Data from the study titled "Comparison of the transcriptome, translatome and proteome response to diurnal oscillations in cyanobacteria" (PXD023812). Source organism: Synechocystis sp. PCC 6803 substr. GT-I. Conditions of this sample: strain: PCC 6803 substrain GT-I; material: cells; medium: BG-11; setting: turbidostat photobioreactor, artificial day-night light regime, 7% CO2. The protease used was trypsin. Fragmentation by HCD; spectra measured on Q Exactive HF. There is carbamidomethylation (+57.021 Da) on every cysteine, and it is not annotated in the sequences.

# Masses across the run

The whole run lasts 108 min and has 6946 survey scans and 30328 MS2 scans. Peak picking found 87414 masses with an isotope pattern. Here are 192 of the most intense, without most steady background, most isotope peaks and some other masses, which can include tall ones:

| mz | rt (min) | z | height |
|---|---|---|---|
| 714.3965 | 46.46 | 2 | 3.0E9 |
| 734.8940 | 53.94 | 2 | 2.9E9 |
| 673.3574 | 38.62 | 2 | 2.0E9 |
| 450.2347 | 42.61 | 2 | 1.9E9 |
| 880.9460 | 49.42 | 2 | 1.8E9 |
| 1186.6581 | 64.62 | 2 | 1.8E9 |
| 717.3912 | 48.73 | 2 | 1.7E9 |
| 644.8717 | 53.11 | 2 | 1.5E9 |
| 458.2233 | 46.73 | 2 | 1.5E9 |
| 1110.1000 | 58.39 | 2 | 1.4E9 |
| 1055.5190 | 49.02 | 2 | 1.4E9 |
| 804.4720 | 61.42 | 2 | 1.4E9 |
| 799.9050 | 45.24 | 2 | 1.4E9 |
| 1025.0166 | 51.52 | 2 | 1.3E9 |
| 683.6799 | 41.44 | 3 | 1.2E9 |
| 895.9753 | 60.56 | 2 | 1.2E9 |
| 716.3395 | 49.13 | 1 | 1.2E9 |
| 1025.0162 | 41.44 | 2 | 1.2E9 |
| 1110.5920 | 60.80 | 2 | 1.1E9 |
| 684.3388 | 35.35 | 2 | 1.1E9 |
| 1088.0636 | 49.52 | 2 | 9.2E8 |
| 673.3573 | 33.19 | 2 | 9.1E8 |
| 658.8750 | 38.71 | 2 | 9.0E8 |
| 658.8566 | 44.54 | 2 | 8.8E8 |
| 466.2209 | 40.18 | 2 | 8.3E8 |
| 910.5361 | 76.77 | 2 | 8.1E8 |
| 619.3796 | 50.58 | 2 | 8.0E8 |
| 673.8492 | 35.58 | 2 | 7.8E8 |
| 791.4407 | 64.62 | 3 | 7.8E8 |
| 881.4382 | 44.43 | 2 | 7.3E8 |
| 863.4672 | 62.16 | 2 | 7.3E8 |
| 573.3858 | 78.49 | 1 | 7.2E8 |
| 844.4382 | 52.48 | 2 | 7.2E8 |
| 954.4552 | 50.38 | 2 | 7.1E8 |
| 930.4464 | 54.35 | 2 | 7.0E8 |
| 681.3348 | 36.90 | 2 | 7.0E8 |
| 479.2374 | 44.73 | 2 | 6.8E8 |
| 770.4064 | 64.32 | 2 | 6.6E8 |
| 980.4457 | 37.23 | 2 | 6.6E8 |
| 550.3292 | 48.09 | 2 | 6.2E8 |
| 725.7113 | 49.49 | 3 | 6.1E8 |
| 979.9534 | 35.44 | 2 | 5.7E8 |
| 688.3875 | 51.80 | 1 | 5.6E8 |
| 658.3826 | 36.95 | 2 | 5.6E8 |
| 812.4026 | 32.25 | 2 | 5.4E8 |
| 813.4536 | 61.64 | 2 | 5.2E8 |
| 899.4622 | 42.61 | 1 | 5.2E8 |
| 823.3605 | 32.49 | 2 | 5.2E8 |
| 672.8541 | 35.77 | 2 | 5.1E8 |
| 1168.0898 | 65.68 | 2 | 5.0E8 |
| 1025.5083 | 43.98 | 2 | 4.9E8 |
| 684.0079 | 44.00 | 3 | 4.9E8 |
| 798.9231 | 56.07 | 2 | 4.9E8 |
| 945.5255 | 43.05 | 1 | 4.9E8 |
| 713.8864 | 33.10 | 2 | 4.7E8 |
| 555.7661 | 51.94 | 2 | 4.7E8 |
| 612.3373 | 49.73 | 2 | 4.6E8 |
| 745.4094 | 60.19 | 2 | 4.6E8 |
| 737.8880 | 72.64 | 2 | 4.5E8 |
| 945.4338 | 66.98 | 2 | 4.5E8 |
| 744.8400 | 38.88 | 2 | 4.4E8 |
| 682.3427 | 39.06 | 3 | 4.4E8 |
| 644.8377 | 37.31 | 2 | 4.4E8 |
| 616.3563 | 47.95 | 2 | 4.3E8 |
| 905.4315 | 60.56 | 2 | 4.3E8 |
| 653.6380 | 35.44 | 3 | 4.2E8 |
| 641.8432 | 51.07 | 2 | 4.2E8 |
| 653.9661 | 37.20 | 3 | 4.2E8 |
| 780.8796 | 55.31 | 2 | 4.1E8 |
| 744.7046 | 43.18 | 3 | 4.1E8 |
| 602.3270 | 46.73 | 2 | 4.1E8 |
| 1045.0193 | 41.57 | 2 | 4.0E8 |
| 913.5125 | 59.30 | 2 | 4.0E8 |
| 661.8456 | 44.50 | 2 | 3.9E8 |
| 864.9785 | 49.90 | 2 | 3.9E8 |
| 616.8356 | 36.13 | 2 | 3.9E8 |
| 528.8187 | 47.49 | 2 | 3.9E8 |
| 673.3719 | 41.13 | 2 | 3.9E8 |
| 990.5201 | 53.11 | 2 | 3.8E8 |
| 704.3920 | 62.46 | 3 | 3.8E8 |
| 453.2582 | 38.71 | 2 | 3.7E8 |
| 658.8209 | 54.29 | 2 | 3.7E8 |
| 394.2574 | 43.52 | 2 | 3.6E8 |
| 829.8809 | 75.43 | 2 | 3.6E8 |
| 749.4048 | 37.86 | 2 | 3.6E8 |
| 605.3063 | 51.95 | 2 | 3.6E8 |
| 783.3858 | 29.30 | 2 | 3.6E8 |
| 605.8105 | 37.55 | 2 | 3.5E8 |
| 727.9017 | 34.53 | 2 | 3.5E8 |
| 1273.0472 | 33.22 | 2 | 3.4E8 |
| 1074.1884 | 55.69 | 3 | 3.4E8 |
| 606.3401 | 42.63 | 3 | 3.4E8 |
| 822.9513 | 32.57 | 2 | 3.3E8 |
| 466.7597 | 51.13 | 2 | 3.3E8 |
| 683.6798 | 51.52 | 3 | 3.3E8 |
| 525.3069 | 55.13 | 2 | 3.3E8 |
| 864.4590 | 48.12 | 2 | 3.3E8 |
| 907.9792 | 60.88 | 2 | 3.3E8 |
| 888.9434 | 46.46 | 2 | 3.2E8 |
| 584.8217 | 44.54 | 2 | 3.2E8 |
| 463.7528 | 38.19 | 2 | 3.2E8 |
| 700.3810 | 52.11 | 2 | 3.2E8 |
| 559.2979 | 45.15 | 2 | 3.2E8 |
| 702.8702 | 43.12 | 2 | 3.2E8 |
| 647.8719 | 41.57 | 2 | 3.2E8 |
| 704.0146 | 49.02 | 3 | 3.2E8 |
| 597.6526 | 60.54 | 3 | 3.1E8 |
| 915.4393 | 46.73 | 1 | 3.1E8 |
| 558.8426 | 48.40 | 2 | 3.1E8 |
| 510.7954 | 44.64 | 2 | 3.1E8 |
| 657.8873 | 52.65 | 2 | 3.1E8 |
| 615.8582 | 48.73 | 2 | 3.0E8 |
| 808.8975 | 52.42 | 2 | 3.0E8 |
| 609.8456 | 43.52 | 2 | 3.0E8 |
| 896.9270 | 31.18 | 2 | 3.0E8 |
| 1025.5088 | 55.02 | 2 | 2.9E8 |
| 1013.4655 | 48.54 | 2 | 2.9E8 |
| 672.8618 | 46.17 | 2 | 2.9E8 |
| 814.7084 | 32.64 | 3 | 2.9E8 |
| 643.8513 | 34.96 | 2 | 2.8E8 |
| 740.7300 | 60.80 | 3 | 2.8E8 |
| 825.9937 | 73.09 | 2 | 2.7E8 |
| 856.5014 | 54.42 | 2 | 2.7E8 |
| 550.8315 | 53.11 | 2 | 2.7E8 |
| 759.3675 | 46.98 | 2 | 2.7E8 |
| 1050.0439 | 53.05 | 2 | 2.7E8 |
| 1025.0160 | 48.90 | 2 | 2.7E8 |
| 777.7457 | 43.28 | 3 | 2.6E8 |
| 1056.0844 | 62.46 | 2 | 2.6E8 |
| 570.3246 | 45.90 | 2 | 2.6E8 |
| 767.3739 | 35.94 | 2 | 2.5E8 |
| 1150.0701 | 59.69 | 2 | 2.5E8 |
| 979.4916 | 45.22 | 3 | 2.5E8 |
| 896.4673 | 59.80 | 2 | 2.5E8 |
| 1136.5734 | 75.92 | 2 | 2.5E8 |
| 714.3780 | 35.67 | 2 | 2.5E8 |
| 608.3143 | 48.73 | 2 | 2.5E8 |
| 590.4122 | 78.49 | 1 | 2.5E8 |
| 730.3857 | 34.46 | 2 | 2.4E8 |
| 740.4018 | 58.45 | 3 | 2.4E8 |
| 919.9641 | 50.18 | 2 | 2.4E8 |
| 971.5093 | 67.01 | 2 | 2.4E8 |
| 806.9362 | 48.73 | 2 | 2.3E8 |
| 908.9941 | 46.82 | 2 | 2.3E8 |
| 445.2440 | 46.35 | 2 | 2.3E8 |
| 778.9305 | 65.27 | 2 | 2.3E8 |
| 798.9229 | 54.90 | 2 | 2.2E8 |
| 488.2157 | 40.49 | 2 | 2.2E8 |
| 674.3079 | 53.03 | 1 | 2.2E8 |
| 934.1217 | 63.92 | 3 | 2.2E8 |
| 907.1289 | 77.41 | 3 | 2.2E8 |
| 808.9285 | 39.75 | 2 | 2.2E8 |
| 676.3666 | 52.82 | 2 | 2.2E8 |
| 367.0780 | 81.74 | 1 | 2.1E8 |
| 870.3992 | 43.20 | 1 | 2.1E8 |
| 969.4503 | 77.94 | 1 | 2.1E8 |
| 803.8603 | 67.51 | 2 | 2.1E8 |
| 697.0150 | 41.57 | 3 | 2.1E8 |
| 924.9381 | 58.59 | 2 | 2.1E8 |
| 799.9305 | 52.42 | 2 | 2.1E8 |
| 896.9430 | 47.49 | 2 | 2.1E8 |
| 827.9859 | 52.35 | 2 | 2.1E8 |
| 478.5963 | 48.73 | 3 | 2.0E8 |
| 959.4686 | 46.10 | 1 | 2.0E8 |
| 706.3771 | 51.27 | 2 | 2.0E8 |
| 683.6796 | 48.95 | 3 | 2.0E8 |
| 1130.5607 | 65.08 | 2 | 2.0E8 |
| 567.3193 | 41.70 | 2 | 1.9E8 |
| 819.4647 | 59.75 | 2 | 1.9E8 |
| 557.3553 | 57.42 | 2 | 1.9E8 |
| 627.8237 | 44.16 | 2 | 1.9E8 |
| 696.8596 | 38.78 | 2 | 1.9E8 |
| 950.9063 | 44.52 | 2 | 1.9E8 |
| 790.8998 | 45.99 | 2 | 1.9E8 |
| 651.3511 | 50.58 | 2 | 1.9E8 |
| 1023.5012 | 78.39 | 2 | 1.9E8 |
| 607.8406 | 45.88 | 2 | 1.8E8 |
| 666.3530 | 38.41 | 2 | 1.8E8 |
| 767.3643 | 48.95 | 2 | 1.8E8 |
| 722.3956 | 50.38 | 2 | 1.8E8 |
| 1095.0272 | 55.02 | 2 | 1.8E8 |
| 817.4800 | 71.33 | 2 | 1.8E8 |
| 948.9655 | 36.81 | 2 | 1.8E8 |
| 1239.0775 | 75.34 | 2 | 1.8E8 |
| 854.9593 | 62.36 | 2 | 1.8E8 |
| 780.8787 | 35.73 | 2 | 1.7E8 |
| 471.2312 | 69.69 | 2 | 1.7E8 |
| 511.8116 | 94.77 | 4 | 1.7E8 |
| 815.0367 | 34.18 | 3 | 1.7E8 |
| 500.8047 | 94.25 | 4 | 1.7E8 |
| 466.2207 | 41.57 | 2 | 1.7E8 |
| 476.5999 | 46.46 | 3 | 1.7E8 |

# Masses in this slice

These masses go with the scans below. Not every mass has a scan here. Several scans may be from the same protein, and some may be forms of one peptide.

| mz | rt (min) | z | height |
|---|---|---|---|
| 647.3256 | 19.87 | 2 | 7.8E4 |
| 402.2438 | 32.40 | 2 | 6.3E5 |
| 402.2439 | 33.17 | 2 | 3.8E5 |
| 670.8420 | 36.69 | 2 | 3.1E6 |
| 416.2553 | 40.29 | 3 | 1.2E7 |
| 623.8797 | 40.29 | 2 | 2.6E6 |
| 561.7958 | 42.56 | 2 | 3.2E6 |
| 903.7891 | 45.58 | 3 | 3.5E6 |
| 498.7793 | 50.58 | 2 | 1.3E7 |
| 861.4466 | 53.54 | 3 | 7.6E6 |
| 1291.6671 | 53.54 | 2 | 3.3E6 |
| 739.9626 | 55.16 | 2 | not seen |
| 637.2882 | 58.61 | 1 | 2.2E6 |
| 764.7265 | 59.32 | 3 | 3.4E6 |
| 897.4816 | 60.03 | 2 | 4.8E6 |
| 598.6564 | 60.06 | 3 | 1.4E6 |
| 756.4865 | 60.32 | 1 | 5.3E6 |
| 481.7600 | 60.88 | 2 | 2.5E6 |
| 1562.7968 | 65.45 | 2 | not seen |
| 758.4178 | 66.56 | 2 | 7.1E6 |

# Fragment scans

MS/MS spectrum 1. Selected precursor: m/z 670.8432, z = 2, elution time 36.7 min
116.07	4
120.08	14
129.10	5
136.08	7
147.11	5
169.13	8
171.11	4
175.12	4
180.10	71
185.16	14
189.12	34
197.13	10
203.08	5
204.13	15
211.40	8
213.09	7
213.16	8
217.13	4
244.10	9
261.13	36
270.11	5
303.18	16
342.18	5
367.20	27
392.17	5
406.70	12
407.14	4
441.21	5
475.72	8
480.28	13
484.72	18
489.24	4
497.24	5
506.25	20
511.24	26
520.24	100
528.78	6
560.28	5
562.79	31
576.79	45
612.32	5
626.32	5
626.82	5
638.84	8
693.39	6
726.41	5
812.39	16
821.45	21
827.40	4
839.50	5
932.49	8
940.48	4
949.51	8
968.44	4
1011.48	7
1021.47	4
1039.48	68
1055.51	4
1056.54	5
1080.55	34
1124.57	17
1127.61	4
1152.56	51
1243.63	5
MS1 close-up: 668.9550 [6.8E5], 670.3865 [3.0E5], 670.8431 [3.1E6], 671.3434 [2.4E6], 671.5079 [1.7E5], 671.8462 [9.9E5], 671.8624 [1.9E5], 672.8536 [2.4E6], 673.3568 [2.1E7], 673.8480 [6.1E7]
Peptide: LM[Oxidation]MQGANVIYGK, probability 0.90
Source protein: Ribonuclease J (rnj, P54123)
Interpreted peaks: 147.11 y1; 204.13 y2; 367.20 y3; 480.28 y4; 693.39 y6; 821.45 y8; 949.51 y9; 1080.55 y10; 261.13 b2; 392.17 b3; 129.10 y1-H2O; 932.49 y9-NH3; 197.13 b2-CH4SO; 638.84 p-CH4SO++; 342.18 internal GANV; 407.14 internal M[Oxidation]MQ; 136.08 immonium Y

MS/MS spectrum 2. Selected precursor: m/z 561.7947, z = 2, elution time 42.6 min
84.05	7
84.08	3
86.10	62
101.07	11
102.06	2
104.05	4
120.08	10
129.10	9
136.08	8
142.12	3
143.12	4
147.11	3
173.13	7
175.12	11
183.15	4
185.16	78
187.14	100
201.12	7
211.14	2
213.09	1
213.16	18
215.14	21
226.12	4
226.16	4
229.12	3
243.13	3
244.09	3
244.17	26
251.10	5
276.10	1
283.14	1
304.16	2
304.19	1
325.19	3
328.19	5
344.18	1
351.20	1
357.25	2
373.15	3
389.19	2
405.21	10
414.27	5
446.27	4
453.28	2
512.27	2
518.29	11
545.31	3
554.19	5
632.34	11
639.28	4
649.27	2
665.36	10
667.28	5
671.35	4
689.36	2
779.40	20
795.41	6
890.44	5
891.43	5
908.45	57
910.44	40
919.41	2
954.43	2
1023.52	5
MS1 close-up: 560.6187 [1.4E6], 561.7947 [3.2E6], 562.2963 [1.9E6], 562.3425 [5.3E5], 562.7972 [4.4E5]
Peptide: TIENFLTER, probability 0.99
Source protein: Ribonuclease J (rnj, P54123)
Interpreted peaks: 175.12 y1; 304.16 y2; 405.21 y3; 518.29 y4; 665.36 y5; 779.40 y6; 908.45 y7; 215.14 b2; 344.18 b3; 890.44 y7-H2O; 891.43 y7-NH3; 187.14 a2; 243.13 internal IE; 244.09 internal EN; 84.05 immonium E-H2O; 86.10 immonium L/I; 102.06 immonium E; 120.08 immonium F

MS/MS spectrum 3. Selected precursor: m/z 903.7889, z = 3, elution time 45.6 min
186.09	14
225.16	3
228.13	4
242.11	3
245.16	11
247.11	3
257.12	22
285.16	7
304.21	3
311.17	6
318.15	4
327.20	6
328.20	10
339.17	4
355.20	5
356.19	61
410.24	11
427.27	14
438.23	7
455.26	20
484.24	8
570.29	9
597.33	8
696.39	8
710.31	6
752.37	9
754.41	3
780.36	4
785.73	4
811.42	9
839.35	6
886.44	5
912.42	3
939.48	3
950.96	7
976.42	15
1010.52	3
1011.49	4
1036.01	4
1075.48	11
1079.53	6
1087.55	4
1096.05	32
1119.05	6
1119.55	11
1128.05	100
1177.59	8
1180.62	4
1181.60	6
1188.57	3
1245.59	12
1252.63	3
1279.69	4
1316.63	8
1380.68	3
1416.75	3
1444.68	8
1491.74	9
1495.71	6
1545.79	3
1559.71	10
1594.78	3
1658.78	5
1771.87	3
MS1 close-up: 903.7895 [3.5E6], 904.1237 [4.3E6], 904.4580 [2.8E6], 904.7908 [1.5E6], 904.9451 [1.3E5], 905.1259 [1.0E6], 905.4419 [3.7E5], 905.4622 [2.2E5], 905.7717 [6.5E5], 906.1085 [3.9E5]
Peptide: VAGQVPSGIELVDQAGIVHESTM[Oxidation]AER, probability 0.99
Source protein: Ribonuclease J (rnj, P54123)
Interpreted peaks: 710.31 y6; 839.35 y7; 976.42 y8; 1075.48 y9; 1188.57 y10; 1245.59 y11; 1316.63 y12; 1444.68 y13; 1559.71 y14; 780.36 y14++; 1658.78 y15; 1771.87 y16; 886.44 y16++; 950.96 y17++; 1036.01 y19++; 1079.53 y20++; 1128.05 y21++; 1177.59 y22++; 228.13 b3; 356.19 b4; 455.26 b5; 912.42 y8-CH4SO; 1011.49 y9-CH4SO; 1181.60 y11-CH4SO; 1252.63 y12-CH4SO; 1380.68 y13-CH4SO; 1495.71 y14-CH4SO; 1594.78 y15-CH4SO; 1096.05 y21-CH4SO++; 1119.05 y21-H2O++; 1119.55 y21-NH3++; 339.17 b4-NH3; 438.23 b5-NH3; 328.20 a4; 427.27 a5; 186.09 internal GQ; 242.11 internal PSG; 257.12 internal AGQ; 285.16 internal GQV; 355.20 internal PSGI; 484.24 internal PSGIE; 597.33 internal PSGIEL

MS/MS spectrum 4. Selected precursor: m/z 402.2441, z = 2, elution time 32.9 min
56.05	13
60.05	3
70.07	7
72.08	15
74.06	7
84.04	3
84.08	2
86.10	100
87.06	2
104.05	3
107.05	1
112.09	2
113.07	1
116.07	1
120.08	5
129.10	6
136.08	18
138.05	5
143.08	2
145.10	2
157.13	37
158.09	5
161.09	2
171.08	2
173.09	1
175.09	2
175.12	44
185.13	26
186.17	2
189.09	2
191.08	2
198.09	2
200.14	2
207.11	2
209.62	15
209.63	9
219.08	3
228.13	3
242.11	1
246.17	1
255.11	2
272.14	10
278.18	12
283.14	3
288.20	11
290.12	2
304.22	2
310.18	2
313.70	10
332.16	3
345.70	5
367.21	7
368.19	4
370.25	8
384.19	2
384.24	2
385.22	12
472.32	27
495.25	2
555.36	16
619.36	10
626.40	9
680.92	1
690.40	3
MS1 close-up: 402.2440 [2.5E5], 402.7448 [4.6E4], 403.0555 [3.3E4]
Peptide: LAM[Oxidation]ALLR, probability 0.99
Source protein: Ribonuclease J (rnj, P54123)
Interpreted peaks: 175.12 y1; 288.20 y2; 472.32 y4; 619.36 y5; 310.18 y5++; 690.40 y6; 345.70 y6++; 185.13 b2; 332.16 b3; 158.09 y1-NH3; 555.36 y5-CH4SO; 278.18 y5-CH4SO++; 626.40 y6-CH4SO; 313.70 y6-CH4SO++; 157.13 a2; 370.25 p-CH4SO++; 191.08 internal AM[Oxidation]-CO; 219.08 internal AM[Oxidation]; 290.12 internal AM[Oxidation]A; 86.10 immonium L/I; 104.05 immonium M; 112.09 immonium R-NH3

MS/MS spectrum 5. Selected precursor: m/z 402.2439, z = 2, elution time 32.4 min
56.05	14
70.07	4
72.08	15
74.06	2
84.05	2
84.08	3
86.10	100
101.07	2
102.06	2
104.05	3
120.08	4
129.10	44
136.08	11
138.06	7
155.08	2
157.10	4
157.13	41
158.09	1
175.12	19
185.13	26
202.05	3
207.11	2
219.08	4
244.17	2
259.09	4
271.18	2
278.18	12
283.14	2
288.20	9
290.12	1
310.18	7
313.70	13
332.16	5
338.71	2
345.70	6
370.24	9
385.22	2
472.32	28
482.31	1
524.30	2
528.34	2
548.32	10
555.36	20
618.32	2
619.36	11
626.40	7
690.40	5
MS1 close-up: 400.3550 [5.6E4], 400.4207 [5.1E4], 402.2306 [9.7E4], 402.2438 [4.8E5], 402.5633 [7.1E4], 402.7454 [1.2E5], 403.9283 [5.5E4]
Same precursor as scan 4. Shared peaks include that scan's b3, y1, y2, y4, y5, y5++, y6 and y6++.
Peptide: LAM[Oxidation]ALLR, probability 0.99
Source protein: Ribonuclease J (rnj, P54123)
Interpreted peaks: 175.12 y1; 288.20 y2; 472.32 y4; 619.36 y5; 310.18 y5++; 690.40 y6; 345.70 y6++; 185.13 b2; 332.16 b3; 158.09 y1-NH3; 271.18 y2-NH3; 555.36 y5-CH4SO; 278.18 y5-CH4SO++; 626.40 y6-CH4SO; 313.70 y6-CH4SO++; 157.13 a2; 370.24 p-CH4SO++; 219.08 internal AM[Oxidation]; 290.12 internal AM[Oxidation]A; 86.10 immonium L/I; 104.05 immonium M

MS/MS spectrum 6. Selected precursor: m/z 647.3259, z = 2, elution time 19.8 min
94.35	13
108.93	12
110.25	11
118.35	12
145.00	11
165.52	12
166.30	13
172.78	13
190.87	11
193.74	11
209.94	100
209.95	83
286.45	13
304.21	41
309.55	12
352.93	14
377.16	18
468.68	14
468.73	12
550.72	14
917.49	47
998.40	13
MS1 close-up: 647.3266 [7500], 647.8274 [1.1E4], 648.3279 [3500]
Peptide: [Gln->pyro-Glu]-QQHPTQTTLEK, probability 0.60
Source protein: Ssl3364 protein (ssl3364, P73654), if the peptide is right
Interpreted peaks: 917.49 y8; 377.16 b3

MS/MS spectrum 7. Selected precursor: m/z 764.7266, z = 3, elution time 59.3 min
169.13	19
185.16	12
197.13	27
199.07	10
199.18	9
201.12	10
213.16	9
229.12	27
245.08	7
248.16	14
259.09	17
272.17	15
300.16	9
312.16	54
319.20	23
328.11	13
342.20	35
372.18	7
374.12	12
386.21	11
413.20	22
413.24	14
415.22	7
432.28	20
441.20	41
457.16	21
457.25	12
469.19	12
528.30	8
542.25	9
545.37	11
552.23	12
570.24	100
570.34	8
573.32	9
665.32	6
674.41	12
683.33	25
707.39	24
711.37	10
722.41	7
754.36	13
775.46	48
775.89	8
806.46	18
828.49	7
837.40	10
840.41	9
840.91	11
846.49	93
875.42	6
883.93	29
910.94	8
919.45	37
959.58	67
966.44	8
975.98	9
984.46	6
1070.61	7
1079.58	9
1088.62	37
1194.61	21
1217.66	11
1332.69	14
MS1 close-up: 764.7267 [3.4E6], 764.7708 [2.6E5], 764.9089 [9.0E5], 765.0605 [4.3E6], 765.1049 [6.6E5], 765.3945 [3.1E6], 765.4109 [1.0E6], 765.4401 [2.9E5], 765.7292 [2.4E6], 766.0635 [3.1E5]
Peptide: LDLLASEENIDCIVHLANPR, probability 0.99
Source protein: Slr1617 protein (slr1617, P72895)
Interpreted peaks: 272.17 y2; 386.21 y3; 457.25 y4; 570.34 y5; 707.39 y6; 806.46 y7; 1079.58 y9; 1194.61 y10; 711.37 y12++; 775.89 y13++; 840.41 y14++; 883.93 y15++; 919.45 y16++; 975.98 y17++; 229.12 b2; 342.20 b3; 875.42 y15-NH3++; 910.94 y16-NH3++; 201.12 a2; 413.24 internal DLLA; 840.91 y14++ 13C

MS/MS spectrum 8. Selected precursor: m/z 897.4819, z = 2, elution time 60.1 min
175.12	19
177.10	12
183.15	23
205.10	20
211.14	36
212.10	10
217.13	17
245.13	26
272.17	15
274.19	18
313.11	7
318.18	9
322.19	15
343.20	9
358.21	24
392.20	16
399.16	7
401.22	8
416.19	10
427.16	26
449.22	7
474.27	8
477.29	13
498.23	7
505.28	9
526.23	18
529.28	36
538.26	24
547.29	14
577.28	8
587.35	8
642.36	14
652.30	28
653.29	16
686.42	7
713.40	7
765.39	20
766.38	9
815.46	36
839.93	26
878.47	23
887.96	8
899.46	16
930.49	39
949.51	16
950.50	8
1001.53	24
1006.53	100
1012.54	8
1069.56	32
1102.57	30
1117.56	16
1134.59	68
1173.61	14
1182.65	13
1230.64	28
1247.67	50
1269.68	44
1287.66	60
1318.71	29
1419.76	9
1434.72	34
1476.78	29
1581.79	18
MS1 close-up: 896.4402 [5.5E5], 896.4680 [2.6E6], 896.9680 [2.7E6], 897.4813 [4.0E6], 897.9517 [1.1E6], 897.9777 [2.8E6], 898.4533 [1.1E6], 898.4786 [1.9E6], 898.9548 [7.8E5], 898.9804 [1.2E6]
Peptide: GFIGTALQGALINSEFR, probability 0.99
Source protein: Slr1617 protein (slr1617, P72895)
Interpreted peaks: 175.12 y1; 322.19 y2; 538.26 y4; 652.30 y5; 765.39 y6; 878.47 y7; 949.51 y8; 1006.53 y9; 1134.59 y10; 1247.67 y11; 1318.71 y12; 1419.76 y13; 1476.78 y14; 205.10 b2; 318.18 b3; 547.29 b6; 1117.56 y10-NH3; 529.28 b6-H2O; 642.36 b7-H2O; 899.46 b10-NH3; 1012.54 b11-NH3; 177.10 a2; 343.20 internal IGTA
Likely interfering peptide: LPFFGGATANEVLAEVR (2+), giving 211.14 b2; 274.19 y2; 358.21 b3; 474.27 y4; 505.28 b4; 587.35 y5; 686.42 y6; 815.46 y7

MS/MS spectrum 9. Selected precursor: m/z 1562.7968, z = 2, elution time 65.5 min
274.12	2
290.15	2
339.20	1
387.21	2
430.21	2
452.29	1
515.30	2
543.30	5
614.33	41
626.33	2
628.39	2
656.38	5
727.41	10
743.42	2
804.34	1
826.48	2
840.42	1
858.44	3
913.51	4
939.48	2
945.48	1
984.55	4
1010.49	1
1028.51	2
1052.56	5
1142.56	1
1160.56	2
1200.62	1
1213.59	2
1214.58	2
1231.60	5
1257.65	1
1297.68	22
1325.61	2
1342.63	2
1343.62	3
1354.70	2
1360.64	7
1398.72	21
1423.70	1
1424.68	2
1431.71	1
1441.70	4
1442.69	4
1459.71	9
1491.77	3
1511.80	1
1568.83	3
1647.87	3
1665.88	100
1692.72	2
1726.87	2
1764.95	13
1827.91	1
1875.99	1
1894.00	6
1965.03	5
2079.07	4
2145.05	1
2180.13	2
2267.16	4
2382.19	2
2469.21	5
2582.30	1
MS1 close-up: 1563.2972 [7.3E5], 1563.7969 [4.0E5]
Peptide: GVLCLLSDSTNAEVPGITPSEASVIPNLDR, probability 0.99
Source protein: Ribonuclease J (rnj, P54123)
Interpreted peaks: 290.15 y2; 614.33 y5; 727.41 y6; 826.48 y7; 913.51 y8; 984.55 y9; 1200.62 y11; 1297.68 y12; 1398.72 y13; 1511.80 y14; 1568.83 y15; 1665.88 y16; 1764.95 y17; 1894.00 y18; 1965.03 y19; 2079.07 y20; 2180.13 y21; 2267.16 y22; 2382.19 y23; 2469.21 y24; 2582.30 y25; 430.21 b4; 543.30 b5; 656.38 b6; 743.42 b7; 858.44 b8; 945.48 b9; 1160.56 b11; 1231.60 b12; 1360.64 b13; 1459.71 b14; 1726.87 b17; 1827.91 b18; 1647.87 y16-H2O; 1875.99 y18-H2O; 840.42 b8-H2O; 1028.51 b10-H2O; 1142.56 b11-H2O; 1213.59 b12-H2O; 1214.58 b12-NH3; 1342.63 b13-H2O; 1343.62 b13-NH3; 1441.70 b14-H2O; 1442.69 b14-NH3; 515.30 a5; 628.39 a6; 1431.71 a14; 274.12 internal LC; 387.21 internal LCL

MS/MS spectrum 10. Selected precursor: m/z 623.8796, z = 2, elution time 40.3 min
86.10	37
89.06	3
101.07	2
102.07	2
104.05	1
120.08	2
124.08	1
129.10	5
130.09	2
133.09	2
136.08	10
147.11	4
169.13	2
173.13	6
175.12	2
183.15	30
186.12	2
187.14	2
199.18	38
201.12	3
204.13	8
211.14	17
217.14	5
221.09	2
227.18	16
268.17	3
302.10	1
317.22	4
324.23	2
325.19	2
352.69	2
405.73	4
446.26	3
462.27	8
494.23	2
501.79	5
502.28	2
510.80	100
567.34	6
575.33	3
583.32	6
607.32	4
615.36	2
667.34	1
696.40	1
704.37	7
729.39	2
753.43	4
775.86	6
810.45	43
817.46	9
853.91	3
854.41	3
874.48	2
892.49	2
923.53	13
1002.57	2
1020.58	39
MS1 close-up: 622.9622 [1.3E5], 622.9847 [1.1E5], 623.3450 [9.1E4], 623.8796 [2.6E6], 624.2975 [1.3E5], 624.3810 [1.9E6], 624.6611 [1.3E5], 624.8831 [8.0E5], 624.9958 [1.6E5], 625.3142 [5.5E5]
Peptide: ILPLGGLHEIGK, probability 0.99
Source protein: Ribonuclease J (rnj, P54123)
Interpreted peaks: 147.11 y1; 204.13 y2; 317.22 y3; 446.26 y4; 583.32 y5; 696.40 y6; 753.43 y7; 810.45 y8; 405.73 y8++; 923.53 y9; 462.27 y9++; 1020.58 y10; 510.80 y10++; 567.34 y11++; 227.18 b2; 324.23 b3; 129.10 y1-H2O; 130.09 y1-NH3; 186.12 y2-H2O; 1002.57 y10-H2O; 501.79 y10-H2O++; 502.28 y10-NH3++; 199.18 a2; 183.15 internal LP-CO; 211.14 internal LP; 268.17 internal PLG; 325.19 internal PLGG; 575.33 internal PLGGLH; 86.10 immonium L/I

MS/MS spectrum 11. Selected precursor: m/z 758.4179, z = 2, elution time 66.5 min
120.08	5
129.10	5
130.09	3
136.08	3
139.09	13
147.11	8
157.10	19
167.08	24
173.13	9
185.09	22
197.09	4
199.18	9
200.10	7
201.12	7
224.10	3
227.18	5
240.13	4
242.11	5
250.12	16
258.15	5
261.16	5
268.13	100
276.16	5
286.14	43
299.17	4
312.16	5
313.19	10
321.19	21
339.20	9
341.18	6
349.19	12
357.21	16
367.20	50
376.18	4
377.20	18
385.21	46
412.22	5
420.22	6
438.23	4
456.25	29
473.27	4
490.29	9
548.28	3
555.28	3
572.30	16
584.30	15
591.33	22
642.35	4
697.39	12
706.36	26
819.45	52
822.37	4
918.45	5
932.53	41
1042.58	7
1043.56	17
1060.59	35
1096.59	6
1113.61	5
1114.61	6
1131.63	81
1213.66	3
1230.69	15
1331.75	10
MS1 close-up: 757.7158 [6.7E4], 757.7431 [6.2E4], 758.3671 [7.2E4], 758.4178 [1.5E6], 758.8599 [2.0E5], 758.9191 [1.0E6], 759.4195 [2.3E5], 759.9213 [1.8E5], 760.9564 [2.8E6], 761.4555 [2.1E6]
Peptide: not identified

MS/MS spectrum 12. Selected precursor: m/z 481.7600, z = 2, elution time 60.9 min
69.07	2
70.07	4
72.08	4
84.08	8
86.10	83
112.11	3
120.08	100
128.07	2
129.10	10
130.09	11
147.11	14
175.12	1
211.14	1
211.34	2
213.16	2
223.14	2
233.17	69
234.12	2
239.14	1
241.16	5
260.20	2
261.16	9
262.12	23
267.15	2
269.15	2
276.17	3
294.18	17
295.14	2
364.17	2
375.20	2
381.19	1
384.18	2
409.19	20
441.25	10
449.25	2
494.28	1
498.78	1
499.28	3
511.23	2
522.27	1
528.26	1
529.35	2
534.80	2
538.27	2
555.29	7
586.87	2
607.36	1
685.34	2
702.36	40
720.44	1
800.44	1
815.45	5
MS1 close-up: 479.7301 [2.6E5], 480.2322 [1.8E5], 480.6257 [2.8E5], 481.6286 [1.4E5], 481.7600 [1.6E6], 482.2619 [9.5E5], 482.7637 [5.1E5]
Peptide: FIFNFFK, probability 0.99
Source protein: Slr1617 protein (slr1617, P72895)
Interpreted peaks: 147.11 y1; 294.18 y2; 441.25 y3; 555.29 y4; 702.36 y5; 815.45 y6; 261.16 b2; 522.27 b4; 129.10 y1-H2O; 130.09 y1-NH3; 276.17 y2-H2O; 538.27 y4-NH3; 685.34 y5-NH3; 233.17 a2; 494.28 a4; 234.12 internal FN-CO; 262.12 internal FN; 267.15 internal FF-CO; 295.14 internal FF; 375.20 internal IFN; 409.19 internal FNF; 84.08 immonium K-NH3; 86.10 immonium L/I; 120.08 immonium F

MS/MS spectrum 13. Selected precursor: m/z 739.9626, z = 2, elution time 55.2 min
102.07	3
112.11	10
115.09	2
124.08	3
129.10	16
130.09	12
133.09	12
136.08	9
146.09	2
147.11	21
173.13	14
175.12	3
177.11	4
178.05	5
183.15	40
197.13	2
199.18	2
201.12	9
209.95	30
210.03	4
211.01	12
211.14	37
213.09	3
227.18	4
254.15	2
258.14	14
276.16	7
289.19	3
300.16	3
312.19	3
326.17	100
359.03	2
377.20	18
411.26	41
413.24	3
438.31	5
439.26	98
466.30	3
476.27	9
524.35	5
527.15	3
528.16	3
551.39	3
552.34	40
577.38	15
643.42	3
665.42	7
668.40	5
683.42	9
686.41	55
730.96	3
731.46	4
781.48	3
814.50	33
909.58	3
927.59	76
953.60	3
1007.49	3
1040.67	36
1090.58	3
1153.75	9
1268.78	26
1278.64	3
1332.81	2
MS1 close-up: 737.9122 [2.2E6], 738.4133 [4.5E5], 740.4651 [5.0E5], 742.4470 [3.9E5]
Peptide: [Delta:H(2)C(2)]-LADLIIKPIVTEK, probability 0.85
Source protein: Large ribosomal subunit protein uL23 (rplW, P73318)
Interpreted peaks: 147.11 y1; 276.16 y2; 377.20 y3; 476.27 y4; 686.41 y6; 814.50 y7; 927.59 y8; 1040.67 y9; 1153.75 y10; 577.38 y10++; 1268.78 y11; 211.14 b2; 326.17 b3; 439.26 b4; 552.34 b5; 665.42 b6; 1332.81 b12; 129.10 y1-H2O; 130.09 y1-NH3; 258.14 y2-H2O; 668.40 y6-H2O; 909.58 y8-H2O; 112.11 a1; 183.15 a2; 411.26 a4; 524.35 a5; 730.96 p-H2O++; 173.13 internal VT-CO; 199.18 internal LI-CO; 201.12 internal VT; 227.18 internal LI; 300.16 internal ADL; 413.24 internal ADLI; 438.31 internal KPIV; 731.46 p-H2O++ 13C

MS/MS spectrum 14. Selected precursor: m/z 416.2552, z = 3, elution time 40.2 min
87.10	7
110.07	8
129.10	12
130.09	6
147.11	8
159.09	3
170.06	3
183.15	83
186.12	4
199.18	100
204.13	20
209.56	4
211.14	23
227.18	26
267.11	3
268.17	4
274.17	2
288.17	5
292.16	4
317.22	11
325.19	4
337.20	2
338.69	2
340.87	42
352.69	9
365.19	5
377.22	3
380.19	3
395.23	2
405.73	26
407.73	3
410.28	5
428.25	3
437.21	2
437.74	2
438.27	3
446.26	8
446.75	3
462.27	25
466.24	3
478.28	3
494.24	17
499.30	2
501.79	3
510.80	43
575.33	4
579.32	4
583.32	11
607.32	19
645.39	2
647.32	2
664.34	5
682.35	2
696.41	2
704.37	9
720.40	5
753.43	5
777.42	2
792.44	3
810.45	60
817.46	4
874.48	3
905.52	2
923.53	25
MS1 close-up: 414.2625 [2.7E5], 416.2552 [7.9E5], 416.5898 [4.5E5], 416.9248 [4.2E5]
Same neutral mass as scan 10, in a different charge state and at about the same time. Recurring here: that scan's y5, y6, y7, y8, y8++, y9, y9++ and y10++.
Peptide: ILPLGGLHEIGK, probability 0.99
Source protein: Ribonuclease J (rnj, P54123)
Interpreted peaks: 147.11 y1; 204.13 y2; 317.22 y3; 446.26 y4; 583.32 y5; 292.16 y5++; 696.41 y6; 753.43 y7; 377.22 y7++; 810.45 y8; 405.73 y8++; 923.53 y9; 462.27 y9++; 510.80 y10++; 340.87 y10+++; 227.18 b2; 129.10 y1-H2O; 130.09 y1-NH3; 186.12 y2-H2O; 428.25 y4-H2O; 792.44 y8-H2O; 905.52 y9-H2O; 501.79 y10-H2O++; 199.18 a2; 183.15 internal LP-CO; 211.14 internal LP; 267.11 internal HE; 268.17 internal PLG; 325.19 internal PLGG; 365.19 internal GGLH; 380.19 internal LHE; 437.21 internal GLHE; 438.27 internal PLGGL; 575.33 internal PLGGLH; 110.07 immonium H

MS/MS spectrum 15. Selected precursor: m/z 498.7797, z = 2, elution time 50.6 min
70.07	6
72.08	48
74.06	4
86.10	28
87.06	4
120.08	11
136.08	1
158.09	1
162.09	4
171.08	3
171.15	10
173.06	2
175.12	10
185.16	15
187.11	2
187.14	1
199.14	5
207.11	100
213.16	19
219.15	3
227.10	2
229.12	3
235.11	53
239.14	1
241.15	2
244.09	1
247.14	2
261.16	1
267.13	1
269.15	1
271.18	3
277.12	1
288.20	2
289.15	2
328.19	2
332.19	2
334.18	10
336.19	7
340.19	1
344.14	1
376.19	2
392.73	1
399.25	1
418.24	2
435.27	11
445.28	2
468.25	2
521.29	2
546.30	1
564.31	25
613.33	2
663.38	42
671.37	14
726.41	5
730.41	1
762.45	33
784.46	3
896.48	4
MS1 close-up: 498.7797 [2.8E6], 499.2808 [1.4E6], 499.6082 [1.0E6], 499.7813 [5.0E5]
Peptide: SFVVEFIR, probability 0.99
Source protein: Ribonuclease J (rnj, P54123)
Interpreted peaks: 175.12 y1; 288.20 y2; 435.27 y3; 564.31 y4; 663.38 y5; 332.19 y5++; 762.45 y6; 235.11 b2; 334.18 b3; 158.09 y1-NH3; 271.18 y2-NH3; 418.24 y3-NH3; 546.30 y4-H2O; 207.11 a2; 171.15 internal VV-CO; 199.14 internal VV; 219.15 internal FV-CO; 229.12 internal VE; 247.14 internal FV; 261.16 internal FI; 277.12 internal EF; 328.19 internal VVE; 376.19 internal VEF; 72.08 immonium V; 86.10 immonium L/I; 120.08 immonium F

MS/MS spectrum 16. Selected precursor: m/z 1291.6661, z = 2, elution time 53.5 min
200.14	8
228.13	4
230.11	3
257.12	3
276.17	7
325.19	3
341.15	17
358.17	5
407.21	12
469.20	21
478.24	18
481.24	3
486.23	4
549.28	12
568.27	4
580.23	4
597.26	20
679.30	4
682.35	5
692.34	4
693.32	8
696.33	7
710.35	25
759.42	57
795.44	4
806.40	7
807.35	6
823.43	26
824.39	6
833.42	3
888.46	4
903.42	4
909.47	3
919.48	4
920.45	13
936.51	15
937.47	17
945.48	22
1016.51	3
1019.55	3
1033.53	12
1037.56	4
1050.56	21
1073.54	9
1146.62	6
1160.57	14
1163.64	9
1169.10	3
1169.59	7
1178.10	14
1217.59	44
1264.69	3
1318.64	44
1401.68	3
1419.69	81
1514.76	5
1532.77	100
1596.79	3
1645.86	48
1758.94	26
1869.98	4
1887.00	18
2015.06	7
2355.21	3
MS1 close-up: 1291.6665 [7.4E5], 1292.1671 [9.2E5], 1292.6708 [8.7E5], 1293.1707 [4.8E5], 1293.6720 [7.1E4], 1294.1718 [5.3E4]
Peptide: NLPDQQQLILTTGSQGEPLAAMTR, probability 0.99
Source protein: Ribonuclease J (rnj, P54123)
Interpreted peaks: 276.17 y2; 407.21 y3; 478.24 y4; 549.28 y5; 759.42 y7; 888.46 y8; 945.48 y9; 1073.54 y10; 1160.57 y11; 1217.59 y12; 1318.64 y13; 1419.69 y14; 710.35 y14++; 1532.77 y15; 1645.86 y16; 823.43 y16++; 1758.94 y17; 1887.00 y18; 2015.06 y19; 2355.21 y22; 1178.10 y22++; 228.13 b2; 325.19 b3; 568.27 b5; 696.33 b6; 824.39 b7; 937.47 b8; 1050.56 b9; 1163.64 b10; 1264.69 b11; 1401.68 y14-H2O; 1514.76 y15-H2O; 1869.98 y18-NH3; 1169.10 y22-H2O++; 1169.59 y22-NH3++; 679.30 b6-NH3; 920.45 b8-NH3; 1033.53 b9-NH3; 1146.62 b10-NH3; 200.14 a2; 909.47 a8; 257.12 internal QQ; 341.15 internal PDQ; 469.20 internal PDQQ; 597.26 internal PDQQQ

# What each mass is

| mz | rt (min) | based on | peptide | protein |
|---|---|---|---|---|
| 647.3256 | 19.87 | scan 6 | [Gln->pyro-Glu]-QQHPTQTTLEK (uncertain) | Ssl3364 protein (P73654), if the peptide is right |
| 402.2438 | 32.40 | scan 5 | LAM[Oxidation]ALLR | rnj |
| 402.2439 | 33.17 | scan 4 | LAM[Oxidation]ALLR | rnj |
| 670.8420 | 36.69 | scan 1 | LM[Oxidation]MQGANVIYGK | rnj |
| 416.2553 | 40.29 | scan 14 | ILPLGGLHEIGK | rnj |
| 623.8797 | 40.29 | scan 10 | ILPLGGLHEIGK | rnj |
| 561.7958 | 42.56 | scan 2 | TIENFLTER | rnj |
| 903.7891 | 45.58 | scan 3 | VAGQVPSGIELVDQAGIVHESTM[Oxidation]AER | rnj |
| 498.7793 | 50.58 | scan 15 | SFVVEFIR | rnj |
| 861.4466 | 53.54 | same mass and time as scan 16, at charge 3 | NLPDQQQLILTTGSQGEPLAAMTR | rnj |
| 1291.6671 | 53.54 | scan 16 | NLPDQQQLILTTGSQGEPLAAMTR | rnj |
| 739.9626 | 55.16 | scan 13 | [Delta:H(2)C(2)]-LADLIIKPIVTEK | rplW |
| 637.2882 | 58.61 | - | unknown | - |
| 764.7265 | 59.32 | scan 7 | LDLLASEENIDCIVHLANPR | Slr1617 protein (P72895) |
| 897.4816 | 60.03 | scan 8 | GFIGTALQGALINSEFR | Slr1617 protein (P72895) |
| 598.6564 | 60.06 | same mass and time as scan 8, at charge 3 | GFIGTALQGALINSEFR | Slr1617 protein (P72895) |
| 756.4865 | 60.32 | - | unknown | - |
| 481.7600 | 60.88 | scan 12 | FIFNFFK | Slr1617 protein (P72895) |
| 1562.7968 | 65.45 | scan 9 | GVLCLLSDSTNAEVPGITPSEASVIPNLDR | rnj |
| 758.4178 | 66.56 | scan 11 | unknown | - |

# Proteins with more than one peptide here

- Scans 1, 2, 3, 4, 5, 9, 10, 14, 15 and 16: 8 peptides of Ribonuclease J (rnj, P54123). These scans cover residues 12-23, 101-107, 135-142, 192-221, 291-314, 352-363, 435-460 and 508-516 of its 640 residues.
- Scans 7, 8 and 12: 3 peptides of Slr1617 protein (slr1617, P72895). These scans cover residues 137-153, 171-190 and 289-295 of its 411 residues.